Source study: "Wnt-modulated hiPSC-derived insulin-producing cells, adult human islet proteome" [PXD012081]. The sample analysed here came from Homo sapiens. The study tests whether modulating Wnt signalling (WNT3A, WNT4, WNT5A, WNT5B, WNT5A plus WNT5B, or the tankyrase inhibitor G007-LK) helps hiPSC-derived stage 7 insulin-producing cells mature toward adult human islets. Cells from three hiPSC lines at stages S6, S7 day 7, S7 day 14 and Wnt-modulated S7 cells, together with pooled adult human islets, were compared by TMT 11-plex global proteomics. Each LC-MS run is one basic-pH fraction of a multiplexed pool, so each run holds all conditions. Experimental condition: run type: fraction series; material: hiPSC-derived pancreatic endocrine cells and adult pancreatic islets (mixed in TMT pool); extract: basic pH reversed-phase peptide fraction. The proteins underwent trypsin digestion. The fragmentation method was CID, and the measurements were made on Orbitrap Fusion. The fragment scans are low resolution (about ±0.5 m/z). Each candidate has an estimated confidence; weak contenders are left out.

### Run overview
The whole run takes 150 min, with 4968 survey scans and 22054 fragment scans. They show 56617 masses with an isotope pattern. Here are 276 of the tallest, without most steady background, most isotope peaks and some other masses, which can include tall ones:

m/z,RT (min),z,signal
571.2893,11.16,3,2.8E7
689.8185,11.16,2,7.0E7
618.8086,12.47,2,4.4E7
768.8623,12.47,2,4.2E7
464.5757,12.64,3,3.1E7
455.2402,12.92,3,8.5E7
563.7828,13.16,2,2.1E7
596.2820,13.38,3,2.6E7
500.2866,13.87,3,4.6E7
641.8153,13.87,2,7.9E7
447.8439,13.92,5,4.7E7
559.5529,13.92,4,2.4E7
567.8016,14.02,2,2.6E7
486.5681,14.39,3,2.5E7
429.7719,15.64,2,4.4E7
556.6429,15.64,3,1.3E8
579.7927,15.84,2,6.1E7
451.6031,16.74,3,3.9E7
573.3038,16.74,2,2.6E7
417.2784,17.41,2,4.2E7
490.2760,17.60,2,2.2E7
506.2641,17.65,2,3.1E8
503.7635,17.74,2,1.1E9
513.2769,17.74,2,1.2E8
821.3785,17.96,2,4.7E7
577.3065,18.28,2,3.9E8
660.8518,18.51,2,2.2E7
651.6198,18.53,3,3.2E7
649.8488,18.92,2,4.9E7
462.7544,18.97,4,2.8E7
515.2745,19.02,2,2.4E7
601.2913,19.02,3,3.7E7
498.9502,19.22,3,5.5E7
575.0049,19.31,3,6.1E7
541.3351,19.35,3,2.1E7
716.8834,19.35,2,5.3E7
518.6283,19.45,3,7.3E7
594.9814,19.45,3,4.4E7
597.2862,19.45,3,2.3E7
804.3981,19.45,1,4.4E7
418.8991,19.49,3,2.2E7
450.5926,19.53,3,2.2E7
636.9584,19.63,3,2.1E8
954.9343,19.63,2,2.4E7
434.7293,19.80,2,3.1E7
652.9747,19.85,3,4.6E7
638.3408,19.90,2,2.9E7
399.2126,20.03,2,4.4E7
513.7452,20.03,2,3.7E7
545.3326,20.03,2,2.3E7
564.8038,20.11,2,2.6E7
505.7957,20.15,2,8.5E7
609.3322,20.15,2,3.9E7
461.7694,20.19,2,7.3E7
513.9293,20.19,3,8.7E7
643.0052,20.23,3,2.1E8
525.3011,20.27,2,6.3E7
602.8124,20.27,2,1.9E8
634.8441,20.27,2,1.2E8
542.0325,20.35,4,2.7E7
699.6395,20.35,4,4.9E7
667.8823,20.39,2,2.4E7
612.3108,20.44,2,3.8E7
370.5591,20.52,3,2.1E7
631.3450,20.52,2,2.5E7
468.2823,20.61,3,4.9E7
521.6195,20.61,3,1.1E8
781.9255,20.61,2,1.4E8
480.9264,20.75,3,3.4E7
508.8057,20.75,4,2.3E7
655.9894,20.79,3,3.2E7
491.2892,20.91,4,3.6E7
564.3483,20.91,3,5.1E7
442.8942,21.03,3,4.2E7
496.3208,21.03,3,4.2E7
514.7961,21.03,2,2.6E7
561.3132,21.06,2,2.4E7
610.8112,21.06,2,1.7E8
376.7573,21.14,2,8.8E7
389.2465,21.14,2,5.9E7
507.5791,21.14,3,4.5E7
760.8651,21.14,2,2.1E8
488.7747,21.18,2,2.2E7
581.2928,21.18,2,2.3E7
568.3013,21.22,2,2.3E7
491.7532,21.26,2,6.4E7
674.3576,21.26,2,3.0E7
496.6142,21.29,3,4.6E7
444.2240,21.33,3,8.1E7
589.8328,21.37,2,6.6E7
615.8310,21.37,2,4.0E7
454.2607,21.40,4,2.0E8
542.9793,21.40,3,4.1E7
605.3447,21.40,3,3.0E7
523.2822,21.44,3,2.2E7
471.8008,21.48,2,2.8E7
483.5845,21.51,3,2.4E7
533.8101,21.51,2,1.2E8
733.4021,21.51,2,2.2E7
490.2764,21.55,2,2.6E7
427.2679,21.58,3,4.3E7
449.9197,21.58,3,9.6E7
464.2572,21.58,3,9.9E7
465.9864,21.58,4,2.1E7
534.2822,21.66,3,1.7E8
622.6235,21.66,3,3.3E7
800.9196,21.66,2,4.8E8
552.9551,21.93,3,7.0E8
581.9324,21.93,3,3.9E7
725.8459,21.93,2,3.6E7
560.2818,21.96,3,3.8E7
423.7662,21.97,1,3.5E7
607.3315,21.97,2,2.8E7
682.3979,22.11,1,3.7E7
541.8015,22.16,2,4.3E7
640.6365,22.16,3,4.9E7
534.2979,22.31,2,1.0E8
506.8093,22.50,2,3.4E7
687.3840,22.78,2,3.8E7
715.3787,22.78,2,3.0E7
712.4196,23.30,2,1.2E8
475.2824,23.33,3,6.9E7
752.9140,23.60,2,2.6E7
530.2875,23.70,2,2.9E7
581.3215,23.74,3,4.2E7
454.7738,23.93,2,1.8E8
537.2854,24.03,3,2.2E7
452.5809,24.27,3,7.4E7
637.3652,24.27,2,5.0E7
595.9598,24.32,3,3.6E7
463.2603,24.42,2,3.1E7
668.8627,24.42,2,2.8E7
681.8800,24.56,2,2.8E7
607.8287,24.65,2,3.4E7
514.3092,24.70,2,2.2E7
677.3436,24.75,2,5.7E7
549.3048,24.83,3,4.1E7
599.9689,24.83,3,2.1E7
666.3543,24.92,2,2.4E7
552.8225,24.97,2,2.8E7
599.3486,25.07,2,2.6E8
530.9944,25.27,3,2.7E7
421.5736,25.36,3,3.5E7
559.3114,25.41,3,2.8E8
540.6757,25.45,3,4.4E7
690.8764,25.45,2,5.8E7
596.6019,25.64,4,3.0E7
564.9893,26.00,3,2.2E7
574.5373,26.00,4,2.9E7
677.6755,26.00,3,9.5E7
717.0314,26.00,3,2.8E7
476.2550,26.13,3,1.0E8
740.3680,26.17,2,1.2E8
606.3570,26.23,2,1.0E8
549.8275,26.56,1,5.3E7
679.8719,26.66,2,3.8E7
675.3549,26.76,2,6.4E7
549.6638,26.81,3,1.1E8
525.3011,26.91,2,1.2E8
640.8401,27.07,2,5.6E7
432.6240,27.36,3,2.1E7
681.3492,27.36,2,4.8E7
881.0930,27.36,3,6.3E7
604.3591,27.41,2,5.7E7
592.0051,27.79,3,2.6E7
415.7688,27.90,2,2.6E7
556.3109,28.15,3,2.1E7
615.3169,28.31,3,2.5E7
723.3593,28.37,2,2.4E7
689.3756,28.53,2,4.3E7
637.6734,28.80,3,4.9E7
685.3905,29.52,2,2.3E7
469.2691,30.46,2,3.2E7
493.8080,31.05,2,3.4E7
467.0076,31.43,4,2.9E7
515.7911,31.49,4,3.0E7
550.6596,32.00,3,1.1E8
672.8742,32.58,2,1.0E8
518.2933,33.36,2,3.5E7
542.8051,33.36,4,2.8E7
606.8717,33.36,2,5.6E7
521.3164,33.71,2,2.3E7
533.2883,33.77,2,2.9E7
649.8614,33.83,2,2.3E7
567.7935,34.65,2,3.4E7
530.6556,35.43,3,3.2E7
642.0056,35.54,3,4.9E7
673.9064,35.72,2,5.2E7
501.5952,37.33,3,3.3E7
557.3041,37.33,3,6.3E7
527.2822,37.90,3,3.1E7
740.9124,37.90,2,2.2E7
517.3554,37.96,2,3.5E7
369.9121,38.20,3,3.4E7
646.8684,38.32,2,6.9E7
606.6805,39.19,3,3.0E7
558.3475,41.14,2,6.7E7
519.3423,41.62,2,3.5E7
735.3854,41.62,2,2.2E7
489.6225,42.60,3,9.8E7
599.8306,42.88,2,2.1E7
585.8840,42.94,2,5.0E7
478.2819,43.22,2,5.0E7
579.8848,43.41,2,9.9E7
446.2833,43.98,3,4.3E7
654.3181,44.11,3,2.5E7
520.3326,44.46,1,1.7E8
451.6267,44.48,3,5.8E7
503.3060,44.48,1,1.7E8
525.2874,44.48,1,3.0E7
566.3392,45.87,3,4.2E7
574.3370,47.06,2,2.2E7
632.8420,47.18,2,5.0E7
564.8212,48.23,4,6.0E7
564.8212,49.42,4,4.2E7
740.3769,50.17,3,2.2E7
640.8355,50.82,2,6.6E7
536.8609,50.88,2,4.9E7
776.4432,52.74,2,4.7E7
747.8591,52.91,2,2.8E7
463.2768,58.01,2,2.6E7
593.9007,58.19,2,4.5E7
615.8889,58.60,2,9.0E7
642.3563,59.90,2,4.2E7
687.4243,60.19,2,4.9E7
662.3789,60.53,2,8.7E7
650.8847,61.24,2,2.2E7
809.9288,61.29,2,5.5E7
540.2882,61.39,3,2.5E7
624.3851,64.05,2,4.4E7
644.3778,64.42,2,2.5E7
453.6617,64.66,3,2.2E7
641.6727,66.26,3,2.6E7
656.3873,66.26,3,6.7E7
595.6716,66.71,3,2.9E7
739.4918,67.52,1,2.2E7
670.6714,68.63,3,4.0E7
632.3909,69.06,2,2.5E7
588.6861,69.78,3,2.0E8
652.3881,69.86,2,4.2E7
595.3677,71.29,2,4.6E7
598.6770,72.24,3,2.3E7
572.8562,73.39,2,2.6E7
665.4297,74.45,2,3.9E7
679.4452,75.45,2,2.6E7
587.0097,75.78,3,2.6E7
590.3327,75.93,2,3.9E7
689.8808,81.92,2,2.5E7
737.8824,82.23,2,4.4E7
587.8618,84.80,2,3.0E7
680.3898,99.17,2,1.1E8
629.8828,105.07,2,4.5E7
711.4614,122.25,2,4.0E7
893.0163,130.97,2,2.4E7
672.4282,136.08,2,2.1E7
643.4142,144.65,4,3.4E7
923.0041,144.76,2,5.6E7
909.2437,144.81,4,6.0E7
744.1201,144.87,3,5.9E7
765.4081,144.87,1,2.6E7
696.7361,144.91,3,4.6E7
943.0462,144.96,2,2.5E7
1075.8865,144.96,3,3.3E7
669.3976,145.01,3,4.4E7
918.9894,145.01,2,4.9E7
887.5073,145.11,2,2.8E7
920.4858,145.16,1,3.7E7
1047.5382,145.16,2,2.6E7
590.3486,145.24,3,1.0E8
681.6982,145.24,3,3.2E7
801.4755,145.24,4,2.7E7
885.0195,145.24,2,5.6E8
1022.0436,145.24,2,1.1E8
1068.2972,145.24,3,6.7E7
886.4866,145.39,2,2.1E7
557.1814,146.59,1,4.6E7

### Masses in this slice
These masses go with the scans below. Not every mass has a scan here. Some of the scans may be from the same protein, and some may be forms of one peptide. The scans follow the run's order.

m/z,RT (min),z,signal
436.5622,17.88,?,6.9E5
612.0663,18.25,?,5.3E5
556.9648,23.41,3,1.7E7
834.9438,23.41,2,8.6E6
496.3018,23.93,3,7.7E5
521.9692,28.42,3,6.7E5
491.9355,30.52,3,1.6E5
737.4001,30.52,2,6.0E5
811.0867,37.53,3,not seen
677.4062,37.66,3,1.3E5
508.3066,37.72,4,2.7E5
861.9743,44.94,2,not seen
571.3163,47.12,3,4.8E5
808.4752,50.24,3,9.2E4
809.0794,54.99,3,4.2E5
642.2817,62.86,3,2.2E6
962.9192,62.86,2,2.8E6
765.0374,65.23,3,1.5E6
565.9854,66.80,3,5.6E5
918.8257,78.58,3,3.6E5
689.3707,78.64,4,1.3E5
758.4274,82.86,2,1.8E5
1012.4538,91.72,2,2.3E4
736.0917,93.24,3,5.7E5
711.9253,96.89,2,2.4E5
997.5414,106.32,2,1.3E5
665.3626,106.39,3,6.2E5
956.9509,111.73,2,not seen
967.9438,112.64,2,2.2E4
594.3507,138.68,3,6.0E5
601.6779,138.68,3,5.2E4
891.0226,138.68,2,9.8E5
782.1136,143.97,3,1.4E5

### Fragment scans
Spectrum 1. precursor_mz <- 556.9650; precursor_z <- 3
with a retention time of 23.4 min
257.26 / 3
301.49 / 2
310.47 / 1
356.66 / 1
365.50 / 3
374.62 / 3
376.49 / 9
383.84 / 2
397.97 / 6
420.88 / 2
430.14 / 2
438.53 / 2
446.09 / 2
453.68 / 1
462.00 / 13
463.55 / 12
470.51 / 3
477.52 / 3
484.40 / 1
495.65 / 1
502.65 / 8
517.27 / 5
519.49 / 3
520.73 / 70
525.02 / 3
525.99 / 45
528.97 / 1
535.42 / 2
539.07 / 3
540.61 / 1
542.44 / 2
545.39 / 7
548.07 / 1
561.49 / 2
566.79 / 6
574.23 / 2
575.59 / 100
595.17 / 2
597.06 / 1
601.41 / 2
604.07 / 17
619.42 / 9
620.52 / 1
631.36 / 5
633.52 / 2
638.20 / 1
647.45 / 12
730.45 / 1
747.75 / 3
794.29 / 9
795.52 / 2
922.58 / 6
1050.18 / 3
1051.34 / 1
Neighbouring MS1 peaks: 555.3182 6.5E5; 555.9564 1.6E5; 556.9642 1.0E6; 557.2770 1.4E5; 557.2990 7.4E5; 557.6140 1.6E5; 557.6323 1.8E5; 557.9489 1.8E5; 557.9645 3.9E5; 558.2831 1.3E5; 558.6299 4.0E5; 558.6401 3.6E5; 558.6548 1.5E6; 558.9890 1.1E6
Sequence: [+229.1629]-C[+57.0215]SPGYQQVGSK[+229.1629], near certain, 99%
Source protein: Protein disulfide isomerase CRELD1 (CRELD1, Q96HD1)
Peak annotations: 365.50 y5-H2O^2, 374.62 y5^2, 376.49 y1, 397.97 b5^2, 462.00 b6^2, 463.55 y2, 477.52 b2, 525.99 b7^2, 575.59 b8^2, 601.41 y4-H2O, 604.07 b9^2, 619.42 y4, 620.52 y4 13C, 647.45 b10^2, 747.75 y5, 794.29 b5, 922.58 b6

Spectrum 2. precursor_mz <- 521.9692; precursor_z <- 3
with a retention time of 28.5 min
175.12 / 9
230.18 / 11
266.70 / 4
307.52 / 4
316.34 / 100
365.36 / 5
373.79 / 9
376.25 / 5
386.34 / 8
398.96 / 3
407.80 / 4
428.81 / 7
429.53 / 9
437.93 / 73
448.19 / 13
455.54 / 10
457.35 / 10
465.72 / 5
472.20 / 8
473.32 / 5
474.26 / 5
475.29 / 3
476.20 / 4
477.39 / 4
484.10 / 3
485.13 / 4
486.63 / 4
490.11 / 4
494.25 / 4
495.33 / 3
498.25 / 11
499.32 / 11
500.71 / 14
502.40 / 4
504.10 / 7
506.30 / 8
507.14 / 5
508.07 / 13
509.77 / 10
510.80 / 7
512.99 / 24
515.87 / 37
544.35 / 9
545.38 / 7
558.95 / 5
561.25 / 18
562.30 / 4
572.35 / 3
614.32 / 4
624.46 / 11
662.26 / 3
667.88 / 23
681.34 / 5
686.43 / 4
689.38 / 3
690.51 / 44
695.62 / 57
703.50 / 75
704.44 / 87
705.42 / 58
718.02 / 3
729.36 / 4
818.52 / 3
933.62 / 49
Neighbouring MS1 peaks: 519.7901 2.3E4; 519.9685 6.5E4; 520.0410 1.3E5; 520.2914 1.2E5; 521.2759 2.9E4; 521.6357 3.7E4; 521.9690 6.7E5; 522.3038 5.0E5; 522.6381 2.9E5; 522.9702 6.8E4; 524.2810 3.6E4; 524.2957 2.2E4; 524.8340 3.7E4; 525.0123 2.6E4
Sequence: [+229.1629]-SMIEQDVK[+229.1629]R, near certain, 99%
Source protein: TBC1 domain family member 5 (TBC1D5, Q92609)
Peak annotations: 175.12 y1, 316.34 y3^2, 373.79 y4^2, 437.93 y5^2, 448.19 b2, 502.40 y6^2, 515.87 precursor-H2O^3, 558.95 y7^2, 561.25 b3, 562.30 b3 13C, 624.46 y8^2, 690.51 b4, 695.62 b8^2, 818.52 b5, 933.62 b6

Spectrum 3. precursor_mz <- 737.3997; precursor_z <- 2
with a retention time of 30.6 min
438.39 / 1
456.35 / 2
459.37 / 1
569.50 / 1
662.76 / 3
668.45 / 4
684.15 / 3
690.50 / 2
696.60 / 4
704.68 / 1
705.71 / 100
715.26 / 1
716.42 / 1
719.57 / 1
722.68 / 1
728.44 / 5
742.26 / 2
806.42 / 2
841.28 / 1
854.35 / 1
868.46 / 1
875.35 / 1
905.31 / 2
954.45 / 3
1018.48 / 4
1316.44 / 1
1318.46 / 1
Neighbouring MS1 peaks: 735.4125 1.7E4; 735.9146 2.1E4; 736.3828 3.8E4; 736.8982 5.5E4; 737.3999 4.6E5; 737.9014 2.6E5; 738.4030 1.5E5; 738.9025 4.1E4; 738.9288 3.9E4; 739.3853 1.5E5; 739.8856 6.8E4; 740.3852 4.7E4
Sequence: [+229.1629]-TQM[+15.9949]AEVLPSPR, very likely, 90%
Source protein: DNA topoisomerase 2-alpha (TOP2A, P11388)
Peak annotations: 456.35 y4, 668.45 y6, 728.44 precursor-H2O^2, 806.42 b5, 1018.48 b7

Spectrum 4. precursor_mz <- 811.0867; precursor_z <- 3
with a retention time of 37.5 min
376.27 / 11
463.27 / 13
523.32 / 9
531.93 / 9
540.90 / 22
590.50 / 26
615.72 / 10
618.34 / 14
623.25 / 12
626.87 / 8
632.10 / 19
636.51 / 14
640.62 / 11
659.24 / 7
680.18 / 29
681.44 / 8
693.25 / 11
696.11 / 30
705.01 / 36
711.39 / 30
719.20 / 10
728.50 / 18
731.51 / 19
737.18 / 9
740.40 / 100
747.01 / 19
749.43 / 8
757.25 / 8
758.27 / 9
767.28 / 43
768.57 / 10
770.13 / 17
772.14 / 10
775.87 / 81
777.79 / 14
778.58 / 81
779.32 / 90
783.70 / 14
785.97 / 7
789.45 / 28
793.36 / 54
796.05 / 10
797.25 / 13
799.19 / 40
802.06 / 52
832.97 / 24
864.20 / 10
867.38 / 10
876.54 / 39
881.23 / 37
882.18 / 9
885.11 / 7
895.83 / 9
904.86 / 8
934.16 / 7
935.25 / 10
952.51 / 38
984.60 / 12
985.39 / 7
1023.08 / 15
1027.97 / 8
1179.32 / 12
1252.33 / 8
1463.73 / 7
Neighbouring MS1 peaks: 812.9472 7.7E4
Sequence: [+229.1629]-GHVLGN[+0.9840]GSQVTQAANSGC[+57.0215]SK[+229.1629], very likely, 90%
Source protein: Leucine zipper protein 1 (LUZP1, Q86V48)
Peak annotations: 376.27 y1, 463.27 y2, 523.32 b3, 540.90 b9^2, 590.50 b10^2, 618.34 b4-H2O or y10-NH3^2, 623.25 y3, 626.87 y10^2, 640.62 b11^2, 680.18 y4, 693.25 b5, 705.01 b12^2, 740.40 y12^2 or b13^2, 749.43 y5-H2O, 767.28 y5, 775.87 b14^2, 783.70 y13^2, 832.97 b15^2, 864.20 y6-NH3, 867.38 b16-H2O^2, 876.54 b16^2, 881.23 y6, 882.18 y6 13C, 895.83 b17-H2O^2, 904.86 b17^2, 935.25 y7-NH3 or b8-NH3, 952.51 y7 or b8, 1179.32 b10, 1252.33 y10

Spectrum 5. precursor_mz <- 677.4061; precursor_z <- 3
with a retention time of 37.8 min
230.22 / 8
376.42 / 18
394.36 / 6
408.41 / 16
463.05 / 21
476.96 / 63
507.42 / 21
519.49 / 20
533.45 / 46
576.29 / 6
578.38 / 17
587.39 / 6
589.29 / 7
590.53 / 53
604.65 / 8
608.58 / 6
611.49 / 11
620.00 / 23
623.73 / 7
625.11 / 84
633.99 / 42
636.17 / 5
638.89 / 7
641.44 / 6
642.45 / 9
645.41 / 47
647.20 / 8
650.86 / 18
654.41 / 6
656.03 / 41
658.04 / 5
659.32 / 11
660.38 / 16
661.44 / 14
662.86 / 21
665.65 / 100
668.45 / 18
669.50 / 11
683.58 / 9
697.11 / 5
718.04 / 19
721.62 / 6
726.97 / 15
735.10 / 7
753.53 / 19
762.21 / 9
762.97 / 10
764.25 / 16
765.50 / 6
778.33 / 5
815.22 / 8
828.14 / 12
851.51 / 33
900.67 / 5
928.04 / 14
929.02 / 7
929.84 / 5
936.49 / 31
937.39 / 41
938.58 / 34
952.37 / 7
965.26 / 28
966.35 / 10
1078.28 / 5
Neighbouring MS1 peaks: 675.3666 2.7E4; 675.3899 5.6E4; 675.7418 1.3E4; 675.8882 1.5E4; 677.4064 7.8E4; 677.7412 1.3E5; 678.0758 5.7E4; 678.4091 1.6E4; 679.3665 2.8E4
Sequence: [+229.1629]-VK[+229.1629]EHINSVSAMK[+229.1629], near certain, 99%
Source protein: Cytoplasmic dynein 1 heavy chain 1 (DYNC1H1, Q14204)
Peak annotations: 376.42 y1, 408.41 b3^2, 476.96 b4^2, 507.42 y2, 533.45 b5^2, 578.38 y3, 590.53 b6^2, 608.58 y9^2, 625.11 b7-H2O^2, 633.99 b7^2, 665.65 y4, 668.45 b2-H2O, 683.58 b8^2, 718.04 b9-H2O^2, 726.97 b9^2, 753.53 b10-H2O^2, 764.25 y5, 828.14 b11^2, 851.51 y6 or y11^2

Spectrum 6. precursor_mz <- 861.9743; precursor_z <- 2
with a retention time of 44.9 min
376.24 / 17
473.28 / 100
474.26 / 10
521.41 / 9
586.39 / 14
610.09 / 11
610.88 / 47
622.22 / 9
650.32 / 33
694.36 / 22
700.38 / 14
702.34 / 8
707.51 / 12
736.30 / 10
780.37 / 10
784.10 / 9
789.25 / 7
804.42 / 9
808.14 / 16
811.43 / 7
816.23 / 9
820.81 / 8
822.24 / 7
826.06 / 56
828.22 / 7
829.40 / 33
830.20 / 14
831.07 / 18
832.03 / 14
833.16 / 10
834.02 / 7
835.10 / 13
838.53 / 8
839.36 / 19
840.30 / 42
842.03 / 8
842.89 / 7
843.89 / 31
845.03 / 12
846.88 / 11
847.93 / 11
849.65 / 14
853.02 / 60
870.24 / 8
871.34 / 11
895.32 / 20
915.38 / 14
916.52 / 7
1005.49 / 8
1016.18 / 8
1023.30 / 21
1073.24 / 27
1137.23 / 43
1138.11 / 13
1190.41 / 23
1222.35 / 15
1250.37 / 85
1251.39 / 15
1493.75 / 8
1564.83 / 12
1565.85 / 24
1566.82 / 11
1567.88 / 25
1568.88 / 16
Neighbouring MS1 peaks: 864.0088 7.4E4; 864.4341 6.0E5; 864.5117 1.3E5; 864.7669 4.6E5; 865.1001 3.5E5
Sequence: [+229.1629]-GSFEGTSQNLPK[+229.1629], near certain, 99%
Source protein: Zinc finger CCHC domain-containing protein 9 (ZCCHC9, Q8N567)
Peak annotations: 376.24 y1, 473.28 y2, 474.26 y2 13C, 586.39 y3, 622.22 a4, 650.32 b4, 700.38 y4, 808.14 b6, 811.43 y5-NH3, 828.22 y5, 853.02 precursor-H2O^2, 895.32 b7, 915.38 y6, 916.52 y6 13C, 1005.49 b8-H2O, 1016.18 y7, 1023.30 b8, 1073.24 y8, 1137.23 b9, 1138.11 b9 13C, 1250.37 b10, 1251.39 b10 13C

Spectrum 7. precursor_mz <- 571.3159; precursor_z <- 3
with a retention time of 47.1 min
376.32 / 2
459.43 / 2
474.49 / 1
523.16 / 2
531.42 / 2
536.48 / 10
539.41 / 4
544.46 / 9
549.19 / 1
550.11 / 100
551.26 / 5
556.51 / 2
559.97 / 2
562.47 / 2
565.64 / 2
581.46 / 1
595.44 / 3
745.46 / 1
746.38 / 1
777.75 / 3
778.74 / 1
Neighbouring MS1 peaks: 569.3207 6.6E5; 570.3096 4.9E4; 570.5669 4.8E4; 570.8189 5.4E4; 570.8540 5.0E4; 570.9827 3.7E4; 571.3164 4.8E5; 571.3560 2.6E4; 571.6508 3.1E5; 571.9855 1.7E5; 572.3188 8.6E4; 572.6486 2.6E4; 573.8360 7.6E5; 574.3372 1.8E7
Sequence: [+229.1629]-RVEFWNQM[+15.9949]K[+229.1629], very likely, 95%
Source protein: Transmembrane protein 101 (TMEM101, Q96IK0)
Peak annotations: 531.42 b6^2, 550.11 y6^2, 595.44 b7^2

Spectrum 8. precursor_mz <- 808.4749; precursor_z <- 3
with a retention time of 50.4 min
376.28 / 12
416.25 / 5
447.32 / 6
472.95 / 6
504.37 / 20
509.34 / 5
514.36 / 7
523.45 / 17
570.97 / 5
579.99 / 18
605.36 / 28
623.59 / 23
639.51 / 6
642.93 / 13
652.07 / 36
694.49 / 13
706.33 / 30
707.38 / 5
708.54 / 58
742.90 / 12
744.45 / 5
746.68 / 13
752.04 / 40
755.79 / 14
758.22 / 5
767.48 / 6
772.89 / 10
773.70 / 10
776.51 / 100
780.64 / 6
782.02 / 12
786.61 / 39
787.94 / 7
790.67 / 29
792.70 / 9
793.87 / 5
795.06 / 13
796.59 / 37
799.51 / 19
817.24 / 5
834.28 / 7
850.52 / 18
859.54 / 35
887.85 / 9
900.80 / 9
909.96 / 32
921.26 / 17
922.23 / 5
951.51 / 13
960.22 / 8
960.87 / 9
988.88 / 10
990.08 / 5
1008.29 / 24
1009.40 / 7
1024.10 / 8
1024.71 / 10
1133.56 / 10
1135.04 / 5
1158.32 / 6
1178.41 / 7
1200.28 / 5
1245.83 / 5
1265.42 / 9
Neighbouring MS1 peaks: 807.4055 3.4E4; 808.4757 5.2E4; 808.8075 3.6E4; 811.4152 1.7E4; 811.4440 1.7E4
Sequence: [+229.1629]-K[+229.1629]GNVSTISGLSSQTTGAK[+229.1629], near certain, 99%
Source protein: Neurobeachin (NBEA, Q8NFP9)
Peak annotations: 376.28 y1, 447.32 y2, 472.95 b5^2, 504.37 y3, 523.45 b6^2, 579.99 b7^2, 605.36 y4, 623.59 b8^2, 642.93 b9-H2O^2, 652.07 b9^2, 706.33 y5, 707.38 y5 13C, 708.54 b10^2, 742.90 b11-H2O^2, 752.04 b11^2, 758.22 b3, 786.61 b12-H2O^2, 834.28 y6, 850.52 b13-H2O^2, 859.54 b13^2, 909.96 b14^2, 921.26 y7, 922.23 y7 13C, 951.51 b15-H2O^2, 960.87 b15^2, 988.88 b16^2, 1008.29 y8, 1009.40 y8 13C, 1024.71 b17^2, 1178.41 y10, 1245.83 b8, 1265.42 y11

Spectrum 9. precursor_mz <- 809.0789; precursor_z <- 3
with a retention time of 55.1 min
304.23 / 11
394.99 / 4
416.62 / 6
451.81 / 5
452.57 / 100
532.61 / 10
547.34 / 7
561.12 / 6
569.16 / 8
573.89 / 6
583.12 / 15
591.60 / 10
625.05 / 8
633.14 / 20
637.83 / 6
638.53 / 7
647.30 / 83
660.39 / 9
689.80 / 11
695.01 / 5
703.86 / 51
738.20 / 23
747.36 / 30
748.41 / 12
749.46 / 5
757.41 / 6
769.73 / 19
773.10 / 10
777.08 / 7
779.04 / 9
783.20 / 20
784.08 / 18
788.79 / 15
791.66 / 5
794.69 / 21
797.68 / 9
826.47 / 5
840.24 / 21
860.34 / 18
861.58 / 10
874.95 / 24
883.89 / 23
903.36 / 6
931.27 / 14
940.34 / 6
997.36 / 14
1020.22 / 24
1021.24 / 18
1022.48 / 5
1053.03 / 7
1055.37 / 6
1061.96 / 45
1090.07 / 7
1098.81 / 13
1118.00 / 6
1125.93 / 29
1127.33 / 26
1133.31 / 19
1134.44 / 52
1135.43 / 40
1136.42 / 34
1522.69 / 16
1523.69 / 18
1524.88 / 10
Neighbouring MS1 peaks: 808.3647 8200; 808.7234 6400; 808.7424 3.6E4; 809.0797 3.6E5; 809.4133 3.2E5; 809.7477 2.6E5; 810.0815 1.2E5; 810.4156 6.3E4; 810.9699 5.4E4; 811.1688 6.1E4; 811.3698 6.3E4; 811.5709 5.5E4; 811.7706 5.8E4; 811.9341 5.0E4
Sequence: [+229.1629]-SK[+229.1629]NDC[+57.0215]TQLC[+57.0215]LSLNEER, near certain, 99%
Source protein: Leucine zipper protein 1 (LUZP1, Q86V48)
Peak annotations: 304.23 y2, 394.99 b3^2, 452.57 b4^2, 532.61 b5^2, 547.34 y4, 583.12 b6^2, 647.30 b7^2, 660.39 y5, 703.86 y15^3 or b8^2, 747.36 y6, 748.41 y6 13C, 783.20 b9^2, 840.24 b10^2, 860.34 y7, 883.89 b11^2, 903.36 b4, 940.34 b12^2, 997.36 b13^2, 1020.22 y8, 1021.24 y8 13C, 1055.37 y15^2, 1061.96 b14^2, 1125.93 b15^2, 1133.31 y9, 1522.69 y12, 1523.69 y12 13C

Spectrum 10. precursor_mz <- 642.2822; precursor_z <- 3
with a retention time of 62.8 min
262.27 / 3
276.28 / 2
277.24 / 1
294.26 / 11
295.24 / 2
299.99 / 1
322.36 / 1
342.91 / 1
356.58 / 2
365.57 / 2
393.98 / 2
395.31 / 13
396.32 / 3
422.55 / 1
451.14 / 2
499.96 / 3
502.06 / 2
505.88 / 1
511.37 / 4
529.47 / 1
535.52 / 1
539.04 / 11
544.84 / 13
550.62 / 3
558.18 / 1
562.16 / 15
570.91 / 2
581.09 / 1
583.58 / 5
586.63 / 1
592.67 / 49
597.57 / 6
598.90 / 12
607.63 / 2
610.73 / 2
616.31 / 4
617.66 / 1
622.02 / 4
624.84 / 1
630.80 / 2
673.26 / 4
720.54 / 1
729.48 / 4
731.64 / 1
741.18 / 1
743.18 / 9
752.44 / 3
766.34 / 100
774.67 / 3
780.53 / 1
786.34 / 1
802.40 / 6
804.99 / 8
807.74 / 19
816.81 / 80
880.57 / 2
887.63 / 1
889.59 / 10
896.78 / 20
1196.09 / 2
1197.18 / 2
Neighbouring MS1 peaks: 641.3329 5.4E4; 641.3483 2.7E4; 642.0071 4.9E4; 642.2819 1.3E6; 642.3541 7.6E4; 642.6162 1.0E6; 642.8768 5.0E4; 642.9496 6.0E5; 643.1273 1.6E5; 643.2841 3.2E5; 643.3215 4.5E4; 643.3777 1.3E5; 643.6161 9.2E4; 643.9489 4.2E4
Sequence: [+229.1629]-NANSLGGGFHC[+57.0215]WTC[+57.0215]D, near certain, 99%
Source protein: Glycine amidinotransferase, mitochondrial (GATM, P50440)
Peak annotations: 276.28 y2-H2O, 294.26 y2, 395.31 y3, 396.32 y3 13C, 511.37 b3-H2O, 592.67 b10^2, 598.90 y10^2, 616.31 b4, 673.26 b11^2, 729.48 b5, 766.34 b12^2, 807.74 b13-H2O^2, 816.81 b13^2, 896.78 b14^2

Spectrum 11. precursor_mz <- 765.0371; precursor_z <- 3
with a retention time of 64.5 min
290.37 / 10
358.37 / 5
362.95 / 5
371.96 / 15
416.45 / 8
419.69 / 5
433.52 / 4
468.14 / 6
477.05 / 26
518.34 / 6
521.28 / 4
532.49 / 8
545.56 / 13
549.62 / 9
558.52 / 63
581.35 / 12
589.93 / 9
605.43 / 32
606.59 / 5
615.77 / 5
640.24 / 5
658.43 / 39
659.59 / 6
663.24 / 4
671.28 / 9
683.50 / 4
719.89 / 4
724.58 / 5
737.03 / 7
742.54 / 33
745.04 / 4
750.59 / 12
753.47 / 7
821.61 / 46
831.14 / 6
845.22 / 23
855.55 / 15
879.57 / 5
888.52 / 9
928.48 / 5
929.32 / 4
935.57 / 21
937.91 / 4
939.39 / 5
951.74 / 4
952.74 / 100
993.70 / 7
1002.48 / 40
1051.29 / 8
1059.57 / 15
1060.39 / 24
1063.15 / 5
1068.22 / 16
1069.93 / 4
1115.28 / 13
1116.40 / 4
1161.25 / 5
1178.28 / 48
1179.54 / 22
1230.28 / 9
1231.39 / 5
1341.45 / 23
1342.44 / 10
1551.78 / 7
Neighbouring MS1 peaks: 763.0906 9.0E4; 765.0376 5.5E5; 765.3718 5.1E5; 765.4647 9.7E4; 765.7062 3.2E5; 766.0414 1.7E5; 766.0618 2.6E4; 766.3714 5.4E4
Sequence: [+229.1629]-ADELYNQDYPIHSVEDR, near certain, 99%
Source protein: Glycine amidinotransferase, mitochondrial (GATM, P50440)
Peak annotations: 290.37 y2, 371.96 y6^2, 416.45 b2, 477.05 y8^2, 518.34 y4, 545.56 b3, 549.62 y9-H2O^2, 558.52 y9^2, 589.93 b8^2, 605.43 y5, 606.59 y5 13C, 615.77 y10^2, 658.43 b4, 659.59 b4 13C, 719.89 b10^2, 724.58 y6-H2O, 737.03 y12^2, 742.54 y6, 821.61 b5, 845.22 b12^2, 855.55 y7, 879.57 b13-H2O^2, 888.52 b13^2, 935.57 b6, 952.74 y8, 993.70 b15-H2O^2, 1002.48 b15^2, 1051.29 b16-H2O^2, 1060.39 b16^2, 1551.78 b11

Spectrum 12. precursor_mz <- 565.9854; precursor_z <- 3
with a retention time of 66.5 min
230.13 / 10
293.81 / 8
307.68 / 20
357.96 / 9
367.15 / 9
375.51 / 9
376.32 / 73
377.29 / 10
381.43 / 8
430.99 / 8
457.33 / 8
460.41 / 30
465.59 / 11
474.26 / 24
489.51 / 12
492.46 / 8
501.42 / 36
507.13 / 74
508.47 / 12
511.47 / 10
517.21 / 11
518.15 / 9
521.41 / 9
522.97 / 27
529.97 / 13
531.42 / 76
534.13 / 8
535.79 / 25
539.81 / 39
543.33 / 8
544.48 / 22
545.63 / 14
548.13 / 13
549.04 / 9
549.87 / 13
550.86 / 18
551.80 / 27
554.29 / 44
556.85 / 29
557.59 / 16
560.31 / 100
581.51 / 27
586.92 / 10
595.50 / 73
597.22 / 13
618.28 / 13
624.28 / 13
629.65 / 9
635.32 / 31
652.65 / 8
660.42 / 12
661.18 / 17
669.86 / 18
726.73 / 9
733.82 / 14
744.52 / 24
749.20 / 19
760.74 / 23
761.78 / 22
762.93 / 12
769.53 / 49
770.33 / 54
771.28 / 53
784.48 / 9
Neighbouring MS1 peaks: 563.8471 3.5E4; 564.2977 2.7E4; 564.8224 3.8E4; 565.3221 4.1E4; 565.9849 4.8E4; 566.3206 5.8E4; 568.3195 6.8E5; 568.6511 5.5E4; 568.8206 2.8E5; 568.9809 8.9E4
Sequence: [+229.1629]-RVEFWNQMK[+229.1629], near certain, 99%
Source protein: Transmembrane protein 101 (TMEM101, Q96IK0)
Peak annotations: 307.68 b3^2, 375.51 y4^2, 376.32 y1, 377.29 y1 13C, 381.43 b4^2, 457.33 a2, 474.26 b5^2, 507.13 y2, 531.42 b6^2, 560.31 precursor-H2O^3, 595.50 b7^2, 635.32 y3

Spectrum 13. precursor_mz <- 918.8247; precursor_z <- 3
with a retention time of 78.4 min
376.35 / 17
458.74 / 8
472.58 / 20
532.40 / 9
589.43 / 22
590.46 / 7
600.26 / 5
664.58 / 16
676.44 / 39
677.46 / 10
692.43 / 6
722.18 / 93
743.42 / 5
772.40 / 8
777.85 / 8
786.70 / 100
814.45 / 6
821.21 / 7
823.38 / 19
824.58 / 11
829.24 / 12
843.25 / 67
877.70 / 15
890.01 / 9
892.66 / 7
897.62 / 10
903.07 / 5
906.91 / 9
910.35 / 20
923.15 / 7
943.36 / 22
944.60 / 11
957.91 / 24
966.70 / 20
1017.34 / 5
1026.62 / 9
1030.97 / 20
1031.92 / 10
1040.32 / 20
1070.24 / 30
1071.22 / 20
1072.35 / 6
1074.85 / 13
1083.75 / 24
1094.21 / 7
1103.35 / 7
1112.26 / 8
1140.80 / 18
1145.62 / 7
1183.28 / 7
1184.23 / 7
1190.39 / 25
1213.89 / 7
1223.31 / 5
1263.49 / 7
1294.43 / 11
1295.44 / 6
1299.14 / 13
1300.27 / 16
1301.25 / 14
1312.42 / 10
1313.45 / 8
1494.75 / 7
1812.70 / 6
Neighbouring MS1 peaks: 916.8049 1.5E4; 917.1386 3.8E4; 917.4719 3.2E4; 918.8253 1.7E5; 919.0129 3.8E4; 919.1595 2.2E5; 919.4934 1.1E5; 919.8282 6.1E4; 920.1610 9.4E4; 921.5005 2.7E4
Sequence: [+229.1629]-VK[+229.1629]QEPGTEDEIC[+57.0215]SFSGGVK[+229.1629], near certain, 99%
Source protein: E3 ubiquitin-protein ligase TRIM33 (TRIM33, Q9UPN9)
Peak annotations: 376.35 y1, 472.58 b4^2, 532.40 y3, 589.43 y4, 590.46 y4 13C, 664.58 b8^2, 676.44 y5, 677.46 y5 13C, 722.18 b9^2, 786.70 b10^2, 814.45 b3, 823.38 y6, 824.58 y6 13C, 829.24 y13^2, 843.25 b11^2, 906.91 y15^2, 910.35 y7, 923.15 b12^2, 943.36 b4, 957.91 b13-NH3^2 or b13-H2O^2, 966.70 b13^2, 1030.97 b14-H2O^2, 1040.32 b14^2 or b5, 1070.24 y8, 1071.22 y8 13C, 1074.85 b15-H2O^2 or b15-NH3^2, 1083.75 b15^2, 1112.26 b16^2, 1140.80 b17^2, 1190.39 b18^2, 1213.89 y18^2, 1312.42 y10, 1313.45 y10 13C

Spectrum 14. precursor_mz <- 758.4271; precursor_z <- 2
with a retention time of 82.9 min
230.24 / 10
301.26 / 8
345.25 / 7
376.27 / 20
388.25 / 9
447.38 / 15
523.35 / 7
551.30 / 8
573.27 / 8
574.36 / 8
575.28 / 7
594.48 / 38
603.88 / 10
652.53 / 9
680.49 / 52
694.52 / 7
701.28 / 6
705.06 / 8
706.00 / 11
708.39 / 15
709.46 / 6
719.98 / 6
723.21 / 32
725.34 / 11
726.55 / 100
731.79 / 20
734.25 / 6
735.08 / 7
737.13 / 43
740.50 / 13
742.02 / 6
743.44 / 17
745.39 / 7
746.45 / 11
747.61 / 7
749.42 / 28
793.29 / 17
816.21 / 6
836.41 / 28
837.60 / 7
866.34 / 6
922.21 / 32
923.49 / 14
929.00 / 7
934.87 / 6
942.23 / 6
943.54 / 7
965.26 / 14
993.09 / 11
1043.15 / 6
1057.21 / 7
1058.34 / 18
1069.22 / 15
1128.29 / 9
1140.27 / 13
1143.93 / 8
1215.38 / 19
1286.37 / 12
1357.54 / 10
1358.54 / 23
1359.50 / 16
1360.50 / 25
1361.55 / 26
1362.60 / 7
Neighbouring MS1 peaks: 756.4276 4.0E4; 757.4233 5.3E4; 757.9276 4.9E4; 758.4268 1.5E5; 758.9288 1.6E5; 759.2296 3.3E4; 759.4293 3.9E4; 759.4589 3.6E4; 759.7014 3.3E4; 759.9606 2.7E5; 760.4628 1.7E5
Sequence: [+229.1629]-ASYELEFAK[+229.1629], near certain, 99%
Source protein: GEM-interacting protein (GMIP, Q9P107)
Peak annotations: 301.26 b1, 376.27 y1, 388.25 b2, 447.38 y2, 551.30 b3, 594.48 y3, 723.21 y4, 749.42 precursor-H2O^2, 793.29 b5, 836.41 y5, 837.60 y5 13C, 922.21 b6, 965.26 y6, 1069.22 b7, 1128.29 y7, 1140.27 b8, 1215.38 y8

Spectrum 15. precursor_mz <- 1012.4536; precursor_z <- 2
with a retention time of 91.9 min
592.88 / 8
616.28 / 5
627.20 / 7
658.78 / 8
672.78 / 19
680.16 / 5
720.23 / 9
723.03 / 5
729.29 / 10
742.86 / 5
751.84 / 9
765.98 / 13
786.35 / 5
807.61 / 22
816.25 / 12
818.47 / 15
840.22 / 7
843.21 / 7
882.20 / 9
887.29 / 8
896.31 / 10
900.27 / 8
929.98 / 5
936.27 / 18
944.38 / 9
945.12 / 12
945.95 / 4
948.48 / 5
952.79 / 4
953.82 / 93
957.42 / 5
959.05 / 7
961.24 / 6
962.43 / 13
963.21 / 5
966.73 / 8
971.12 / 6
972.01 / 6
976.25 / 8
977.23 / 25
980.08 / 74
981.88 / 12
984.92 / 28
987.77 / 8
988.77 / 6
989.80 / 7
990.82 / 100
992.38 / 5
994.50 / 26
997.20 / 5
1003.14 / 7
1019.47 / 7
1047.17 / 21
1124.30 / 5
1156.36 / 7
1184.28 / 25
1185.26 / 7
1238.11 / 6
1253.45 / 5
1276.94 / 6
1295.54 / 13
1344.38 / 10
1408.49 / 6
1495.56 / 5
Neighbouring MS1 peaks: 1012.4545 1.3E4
Against scan 10, this peptide measures about 99.07 Da heavier. The peaks in common include that scan's b4, b5, b10^2, b11^2, b12^2 and b14^2.
Sequence: [+229.1629]-NANSLGGGFHC[+57.0215]WTC[+57.0215]DV, near certain, 99%
Source protein: Glycine amidinotransferase, mitochondrial (GATM, P50440)
Peak annotations: 592.88 b10^2, 616.28 b4, 672.78 b11^2, 680.16 y5, 729.29 b5, 765.98 b12^2, 786.35 b6, 816.25 b13^2, 840.22 y6, 843.21 b7, 882.20 b8-H2O, 896.31 b14^2, 900.27 b8, 953.82 b15^2, 977.23 y7, 1019.47 a9, 1047.17 b9, 1124.30 y8, 1184.28 b10, 1185.26 b10 13C, 1295.54 y11, 1344.38 b11, 1408.49 y12, 1495.56 y13

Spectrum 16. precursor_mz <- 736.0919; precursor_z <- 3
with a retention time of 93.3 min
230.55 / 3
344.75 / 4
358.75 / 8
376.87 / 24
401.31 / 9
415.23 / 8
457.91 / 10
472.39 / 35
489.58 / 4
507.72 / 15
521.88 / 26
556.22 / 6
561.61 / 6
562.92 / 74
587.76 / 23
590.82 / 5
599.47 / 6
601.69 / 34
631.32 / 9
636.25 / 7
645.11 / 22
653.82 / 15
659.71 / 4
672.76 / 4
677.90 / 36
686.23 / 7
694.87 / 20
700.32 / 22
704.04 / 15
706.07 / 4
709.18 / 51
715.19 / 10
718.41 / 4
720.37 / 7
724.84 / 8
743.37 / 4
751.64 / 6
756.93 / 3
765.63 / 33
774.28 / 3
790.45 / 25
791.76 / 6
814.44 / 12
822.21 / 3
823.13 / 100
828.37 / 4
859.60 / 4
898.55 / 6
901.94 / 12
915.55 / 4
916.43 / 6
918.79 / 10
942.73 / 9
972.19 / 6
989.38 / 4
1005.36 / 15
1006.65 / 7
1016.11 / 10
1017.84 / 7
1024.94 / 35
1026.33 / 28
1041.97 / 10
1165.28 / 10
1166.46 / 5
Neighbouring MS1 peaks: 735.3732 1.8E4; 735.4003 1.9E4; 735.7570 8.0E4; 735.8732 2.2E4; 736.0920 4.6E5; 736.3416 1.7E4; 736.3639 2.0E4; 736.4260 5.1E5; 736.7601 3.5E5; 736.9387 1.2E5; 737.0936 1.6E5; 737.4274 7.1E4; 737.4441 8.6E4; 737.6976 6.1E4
Sequence: [+229.1629]-K[+229.1629]QINVC[+57.0215]SQLDWK[+229.1629], near certain, 99%
Source protein: Nuclear pore complex protein Nup98-Nup96 (NUP98, P52948)
Peak annotations: 601.69 b6^2, 645.11 b7^2, 700.32 b8-H2O^2 or b8-NH3^2, 709.18 b8^2, 765.63 b9^2, 790.45 y4, 814.44 b10-NH3^2 or b10-H2O^2, 823.13 b10^2, 828.37 b3, 942.73 b4, 1005.36 y6

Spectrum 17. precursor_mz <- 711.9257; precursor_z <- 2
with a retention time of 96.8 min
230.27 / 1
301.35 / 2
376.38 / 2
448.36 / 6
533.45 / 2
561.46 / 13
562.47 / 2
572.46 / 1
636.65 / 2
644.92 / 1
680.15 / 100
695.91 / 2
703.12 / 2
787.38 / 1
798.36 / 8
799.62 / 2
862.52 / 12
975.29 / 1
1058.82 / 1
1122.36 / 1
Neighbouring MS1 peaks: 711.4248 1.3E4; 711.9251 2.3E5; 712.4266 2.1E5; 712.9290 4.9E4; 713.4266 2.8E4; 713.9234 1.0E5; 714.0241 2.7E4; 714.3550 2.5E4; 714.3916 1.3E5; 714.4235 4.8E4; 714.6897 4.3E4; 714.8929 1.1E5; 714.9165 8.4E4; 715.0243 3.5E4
Sequence: [+229.1629]-AFIPEM[+15.9949]LK[+229.1629], near certain, 99%
Source protein: Nuclear respiratory factor 1 (NRF1, Q16656)
Peak annotations: 376.38 y1, 448.36 b2, 533.45 a3, 561.46 b3, 562.47 b3 13C, 862.52 y5

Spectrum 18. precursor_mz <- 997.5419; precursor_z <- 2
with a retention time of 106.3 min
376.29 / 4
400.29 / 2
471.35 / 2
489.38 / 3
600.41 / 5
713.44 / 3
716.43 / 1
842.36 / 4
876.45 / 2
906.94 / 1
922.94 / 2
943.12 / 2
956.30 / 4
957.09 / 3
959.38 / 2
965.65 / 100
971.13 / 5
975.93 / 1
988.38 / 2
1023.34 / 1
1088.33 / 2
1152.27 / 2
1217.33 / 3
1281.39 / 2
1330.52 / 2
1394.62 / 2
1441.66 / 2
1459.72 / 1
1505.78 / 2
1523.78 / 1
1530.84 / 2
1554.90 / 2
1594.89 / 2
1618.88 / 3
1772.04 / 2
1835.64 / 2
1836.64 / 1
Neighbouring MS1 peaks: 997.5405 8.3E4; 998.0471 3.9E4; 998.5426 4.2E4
Sequence: [+229.1629]-AVAEIEEM[+15.9949]C[+57.0215]NILK[+229.1629], near certain, 99%
Source protein: Glycine amidinotransferase, mitochondrial (GATM, P50440)
Peak annotations: 376.29 y1, 400.29 b2, 489.38 y2, 600.41 b4, 713.44 b5, 716.43 y4, 842.36 b6, 876.45 y5, 1394.62 y9, 1618.88 b12

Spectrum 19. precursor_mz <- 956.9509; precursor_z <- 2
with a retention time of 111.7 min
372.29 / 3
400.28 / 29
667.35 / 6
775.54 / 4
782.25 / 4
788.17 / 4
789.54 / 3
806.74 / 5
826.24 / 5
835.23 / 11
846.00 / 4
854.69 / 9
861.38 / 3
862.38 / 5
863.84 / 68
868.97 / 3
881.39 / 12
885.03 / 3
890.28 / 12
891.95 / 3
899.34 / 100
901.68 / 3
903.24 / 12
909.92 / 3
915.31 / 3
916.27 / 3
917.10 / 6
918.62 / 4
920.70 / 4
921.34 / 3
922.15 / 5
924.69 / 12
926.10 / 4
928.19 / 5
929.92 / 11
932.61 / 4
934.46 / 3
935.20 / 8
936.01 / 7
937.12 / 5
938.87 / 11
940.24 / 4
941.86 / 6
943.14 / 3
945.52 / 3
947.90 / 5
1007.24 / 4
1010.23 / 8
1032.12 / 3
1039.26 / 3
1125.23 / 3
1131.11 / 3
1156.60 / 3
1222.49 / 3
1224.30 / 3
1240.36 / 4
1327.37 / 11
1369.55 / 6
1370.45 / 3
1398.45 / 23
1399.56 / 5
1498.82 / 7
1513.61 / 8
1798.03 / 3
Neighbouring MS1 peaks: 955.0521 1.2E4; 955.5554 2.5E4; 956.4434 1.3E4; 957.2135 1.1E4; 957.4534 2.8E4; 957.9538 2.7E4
Sequence: [+229.1629]-GIPGLDVEDDEEGGGGAP, near certain, 99%
Source protein: A-kinase anchor protein 8-like (AKAP8L, Q9ULX6)
Peak annotations: 372.29 a2, 400.28 b2, 667.35 b5, 782.25 b6, 788.17 y9, 881.39 b7, 903.24 y10, 947.90 precursor-H2O^2, 1222.49 b10-H2O, 1240.36 b10, 1369.55 b11, 1370.45 b11 13C, 1398.45 y15-H2O, 1399.56 y15-H2O 13C, 1498.82 b12, 1513.61 y16

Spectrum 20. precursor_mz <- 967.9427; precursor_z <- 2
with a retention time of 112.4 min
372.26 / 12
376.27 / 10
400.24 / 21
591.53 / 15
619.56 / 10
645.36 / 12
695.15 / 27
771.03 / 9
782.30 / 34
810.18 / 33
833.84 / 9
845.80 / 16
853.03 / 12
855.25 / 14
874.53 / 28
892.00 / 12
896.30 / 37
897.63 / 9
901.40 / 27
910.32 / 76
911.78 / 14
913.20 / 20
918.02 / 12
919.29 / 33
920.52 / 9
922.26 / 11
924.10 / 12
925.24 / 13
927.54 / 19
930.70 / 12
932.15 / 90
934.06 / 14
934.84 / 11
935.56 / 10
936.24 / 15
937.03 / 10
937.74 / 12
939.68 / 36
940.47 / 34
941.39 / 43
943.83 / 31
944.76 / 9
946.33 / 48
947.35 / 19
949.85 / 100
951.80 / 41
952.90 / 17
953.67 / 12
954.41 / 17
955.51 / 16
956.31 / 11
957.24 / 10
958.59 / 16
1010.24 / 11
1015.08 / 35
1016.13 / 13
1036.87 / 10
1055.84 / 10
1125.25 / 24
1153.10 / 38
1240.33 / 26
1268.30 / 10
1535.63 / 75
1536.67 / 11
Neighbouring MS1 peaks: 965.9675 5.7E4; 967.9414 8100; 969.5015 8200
Sequence: [+229.1629]-GIPGLDVEDDEEGGGGAP plus a sodium ion in place of a proton (+21.982 Da), site not determined, toss-up, 40%
Source protein: A-kinase anchor protein 8-like (AKAP8L, Q9ULX6), if the peptide is right
Peak annotations: 372.26 a2, 400.24 b2, 695.15 y8, 782.30 b6, 810.18 y9, 925.24 y10, 1010.24 b8, 1153.10 y12, 1240.33 b10, 1268.30 y13, 1535.63 y16, 1536.67 y16 13C

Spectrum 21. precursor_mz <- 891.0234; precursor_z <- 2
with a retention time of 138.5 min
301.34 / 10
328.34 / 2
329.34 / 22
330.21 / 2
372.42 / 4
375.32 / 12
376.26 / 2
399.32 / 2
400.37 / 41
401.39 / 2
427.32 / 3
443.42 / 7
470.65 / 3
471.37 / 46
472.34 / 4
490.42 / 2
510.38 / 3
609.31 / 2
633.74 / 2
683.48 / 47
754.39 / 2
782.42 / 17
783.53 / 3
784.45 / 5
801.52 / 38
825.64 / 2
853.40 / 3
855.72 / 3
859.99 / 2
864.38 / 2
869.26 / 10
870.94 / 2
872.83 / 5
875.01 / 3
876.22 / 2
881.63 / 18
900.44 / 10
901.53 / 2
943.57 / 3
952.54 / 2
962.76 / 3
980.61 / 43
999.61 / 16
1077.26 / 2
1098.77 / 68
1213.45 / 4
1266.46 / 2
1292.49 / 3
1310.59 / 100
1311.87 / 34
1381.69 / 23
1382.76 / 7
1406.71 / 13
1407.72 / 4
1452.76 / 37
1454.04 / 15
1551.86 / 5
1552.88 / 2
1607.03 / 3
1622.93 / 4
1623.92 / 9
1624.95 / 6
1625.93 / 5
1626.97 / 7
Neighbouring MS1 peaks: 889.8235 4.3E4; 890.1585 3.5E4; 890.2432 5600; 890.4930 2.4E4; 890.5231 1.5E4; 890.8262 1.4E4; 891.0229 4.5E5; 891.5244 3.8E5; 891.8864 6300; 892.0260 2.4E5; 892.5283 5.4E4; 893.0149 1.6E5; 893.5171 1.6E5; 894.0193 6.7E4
Sequence: [+229.1629]-VAAPDVVVPTLDTVR, near certain, 99%
Source protein: Cytoplasmic dynein 1 heavy chain 1 (DYNC1H1, Q14204)
Peak annotations: 301.34 a1, 329.34 b1, 372.42 a2, 375.32 y3, 376.26 y3 13C, 400.37 b2, 443.42 a3, 471.37 b3, 490.42 y4, 683.48 b5, 782.42 b6, 784.45 y7-NH3, 801.52 y7, 881.63 b7, 900.44 y8, 901.53 y8 13C, 962.76 b8-H2O, 980.61 b8, 999.61 y9, 1098.77 y10, 1310.59 y12, 1381.69 y13, 1382.76 y13 13C, 1406.71 b12, 1407.72 b12 13C, 1452.76 y14, 1607.03 b14

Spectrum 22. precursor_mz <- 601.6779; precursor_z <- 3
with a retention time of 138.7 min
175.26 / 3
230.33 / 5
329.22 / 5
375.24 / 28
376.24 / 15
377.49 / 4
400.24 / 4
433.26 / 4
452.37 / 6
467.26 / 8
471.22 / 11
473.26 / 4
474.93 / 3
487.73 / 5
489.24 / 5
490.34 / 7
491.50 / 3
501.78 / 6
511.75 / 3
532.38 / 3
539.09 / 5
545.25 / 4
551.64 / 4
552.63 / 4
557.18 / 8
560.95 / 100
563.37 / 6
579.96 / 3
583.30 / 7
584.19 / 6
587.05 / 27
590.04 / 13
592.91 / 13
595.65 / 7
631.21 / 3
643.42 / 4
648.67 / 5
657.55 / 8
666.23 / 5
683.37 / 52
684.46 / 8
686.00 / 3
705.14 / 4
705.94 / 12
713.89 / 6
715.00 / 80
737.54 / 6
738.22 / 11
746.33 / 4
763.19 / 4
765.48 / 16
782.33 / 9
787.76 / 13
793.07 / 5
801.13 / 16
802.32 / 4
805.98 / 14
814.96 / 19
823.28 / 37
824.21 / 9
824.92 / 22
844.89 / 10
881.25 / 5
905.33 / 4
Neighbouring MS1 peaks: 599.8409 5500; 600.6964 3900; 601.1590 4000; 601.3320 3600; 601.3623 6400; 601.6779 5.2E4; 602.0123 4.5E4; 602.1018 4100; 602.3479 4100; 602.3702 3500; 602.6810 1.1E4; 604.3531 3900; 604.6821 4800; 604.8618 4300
Sequence: not identified

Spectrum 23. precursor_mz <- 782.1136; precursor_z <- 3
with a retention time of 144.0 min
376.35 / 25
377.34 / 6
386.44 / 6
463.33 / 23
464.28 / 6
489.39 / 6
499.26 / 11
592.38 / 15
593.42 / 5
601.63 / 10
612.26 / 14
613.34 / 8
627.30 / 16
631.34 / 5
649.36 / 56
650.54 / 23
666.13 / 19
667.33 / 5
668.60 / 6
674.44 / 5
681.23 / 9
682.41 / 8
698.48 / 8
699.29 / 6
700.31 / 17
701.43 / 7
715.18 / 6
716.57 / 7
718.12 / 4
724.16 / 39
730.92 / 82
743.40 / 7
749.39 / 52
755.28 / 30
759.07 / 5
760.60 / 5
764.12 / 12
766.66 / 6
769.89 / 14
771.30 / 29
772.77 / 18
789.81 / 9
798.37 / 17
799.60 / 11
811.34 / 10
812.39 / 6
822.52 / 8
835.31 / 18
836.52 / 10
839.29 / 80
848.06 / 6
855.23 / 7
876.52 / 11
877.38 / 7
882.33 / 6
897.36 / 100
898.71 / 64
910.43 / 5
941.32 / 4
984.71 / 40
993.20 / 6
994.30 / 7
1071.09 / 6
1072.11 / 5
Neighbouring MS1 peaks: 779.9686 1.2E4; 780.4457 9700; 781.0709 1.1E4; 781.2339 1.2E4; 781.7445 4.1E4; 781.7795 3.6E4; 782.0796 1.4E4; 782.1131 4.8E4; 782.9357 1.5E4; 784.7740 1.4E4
Sequence: no reliable match

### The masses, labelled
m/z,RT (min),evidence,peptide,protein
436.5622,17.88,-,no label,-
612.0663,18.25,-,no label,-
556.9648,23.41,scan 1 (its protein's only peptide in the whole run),[+229.1629]-C[+57.0215]SPGYQQVGSK[+229.1629],CRELD1 (rests on one peptide)
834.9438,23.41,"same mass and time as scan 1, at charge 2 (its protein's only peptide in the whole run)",[+229.1629]-C[+57.0215]SPGYQQVGSK[+229.1629],CRELD1 (rests on one peptide)
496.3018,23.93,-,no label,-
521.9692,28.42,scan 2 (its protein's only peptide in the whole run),[+229.1629]-SMIEQDVK[+229.1629]R,TBC1D5 (rests on one peptide)
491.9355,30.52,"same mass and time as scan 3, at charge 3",[+229.1629]-TQM[+15.9949]AEVLPSPR,TOP2A
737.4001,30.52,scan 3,[+229.1629]-TQM[+15.9949]AEVLPSPR,TOP2A
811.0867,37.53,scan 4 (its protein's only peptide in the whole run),[+229.1629]-GHVLGN[+0.9840]GSQVTQAANSGC[+57.0215]SK[+229.1629],LUZP1 (rests on one peptide)
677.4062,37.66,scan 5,[+229.1629]-VK[+229.1629]EHINSVSAMK[+229.1629],DYNC1H1
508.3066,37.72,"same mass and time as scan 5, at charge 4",[+229.1629]-VK[+229.1629]EHINSVSAMK[+229.1629],DYNC1H1
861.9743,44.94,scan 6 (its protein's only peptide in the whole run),[+229.1629]-GSFEGTSQNLPK[+229.1629],ZCCHC9 (rests on one peptide)
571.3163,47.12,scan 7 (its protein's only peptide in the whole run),[+229.1629]-RVEFWNQM[+15.9949]K[+229.1629],TMEM101 (rests on one peptide)
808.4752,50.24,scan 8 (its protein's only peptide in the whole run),[+229.1629]-K[+229.1629]GNVSTISGLSSQTTGAK[+229.1629],NBEA (rests on one peptide)
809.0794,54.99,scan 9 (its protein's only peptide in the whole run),[+229.1629]-SK[+229.1629]NDC[+57.0215]TQLC[+57.0215]LSLNEER,LUZP1 (rests on one peptide)
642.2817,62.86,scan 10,[+229.1629]-NANSLGGGFHC[+57.0215]WTC[+57.0215]D,GATM
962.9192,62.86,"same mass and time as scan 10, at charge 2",[+229.1629]-NANSLGGGFHC[+57.0215]WTC[+57.0215]D,GATM
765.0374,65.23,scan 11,[+229.1629]-ADELYNQDYPIHSVEDR,GATM
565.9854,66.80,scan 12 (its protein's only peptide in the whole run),[+229.1629]-RVEFWNQMK[+229.1629],TMEM101 (rests on one peptide)
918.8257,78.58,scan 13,[+229.1629]-VK[+229.1629]QEPGTEDEIC[+57.0215]SFSGGVK[+229.1629],TRIM33
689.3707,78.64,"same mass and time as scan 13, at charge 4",[+229.1629]-VK[+229.1629]QEPGTEDEIC[+57.0215]SFSGGVK[+229.1629],TRIM33
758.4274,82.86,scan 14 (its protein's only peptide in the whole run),[+229.1629]-ASYELEFAK[+229.1629],GMIP (rests on one peptide)
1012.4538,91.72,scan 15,[+229.1629]-NANSLGGGFHC[+57.0215]WTC[+57.0215]DV,GATM
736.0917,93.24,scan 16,[+229.1629]-K[+229.1629]QINVC[+57.0215]SQLDWK[+229.1629],NUP98
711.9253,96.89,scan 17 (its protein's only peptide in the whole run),[+229.1629]-AFIPEM[+15.9949]LK[+229.1629],NRF1 (rests on one peptide)
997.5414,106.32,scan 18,[+229.1629]-AVAEIEEM[+15.9949]C[+57.0215]NILK[+229.1629],GATM
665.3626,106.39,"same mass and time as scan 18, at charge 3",[+229.1629]-AVAEIEEM[+15.9949]C[+57.0215]NILK[+229.1629],GATM
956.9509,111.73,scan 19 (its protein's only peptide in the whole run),[+229.1629]-GIPGLDVEDDEEGGGGAP,AKAP8L (rests on one peptide)
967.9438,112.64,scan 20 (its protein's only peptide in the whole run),[+229.1629]-GIPGLDVEDDEEGGGGAP with a sodium ion in place of a proton (+21.982 Da) (unlocalised) (only a guess),"AKAP8L, if the peptide is right (rests on one peptide)"
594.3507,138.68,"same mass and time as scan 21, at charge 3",[+229.1629]-VAAPDVVVPTLDTVR,DYNC1H1
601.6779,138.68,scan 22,no label,-
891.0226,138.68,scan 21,[+229.1629]-VAAPDVVVPTLDTVR,DYNC1H1
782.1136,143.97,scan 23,no label,-

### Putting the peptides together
- Scans 4 and 9: 2 peptides of Leucine zipper protein 1 (LUZP1, Q86V48). These scans cover residues 130-145 and 543-562 of its 1076 residues.
- Scans 5 and 21: 2 peptides of Cytoplasmic dynein 1 heavy chain 1 (DYNC1H1, Q14204). These scans cover residues 1497-1508 and 2562-2576 of its 4646 residues.
- Scans 10, 11, 15 and 18: 4 peptides of Glycine amidinotransferase, mitochondrial (GATM, P50440). These scans cover residues 123-135, 219-235 and 397-412 of its 423 residues.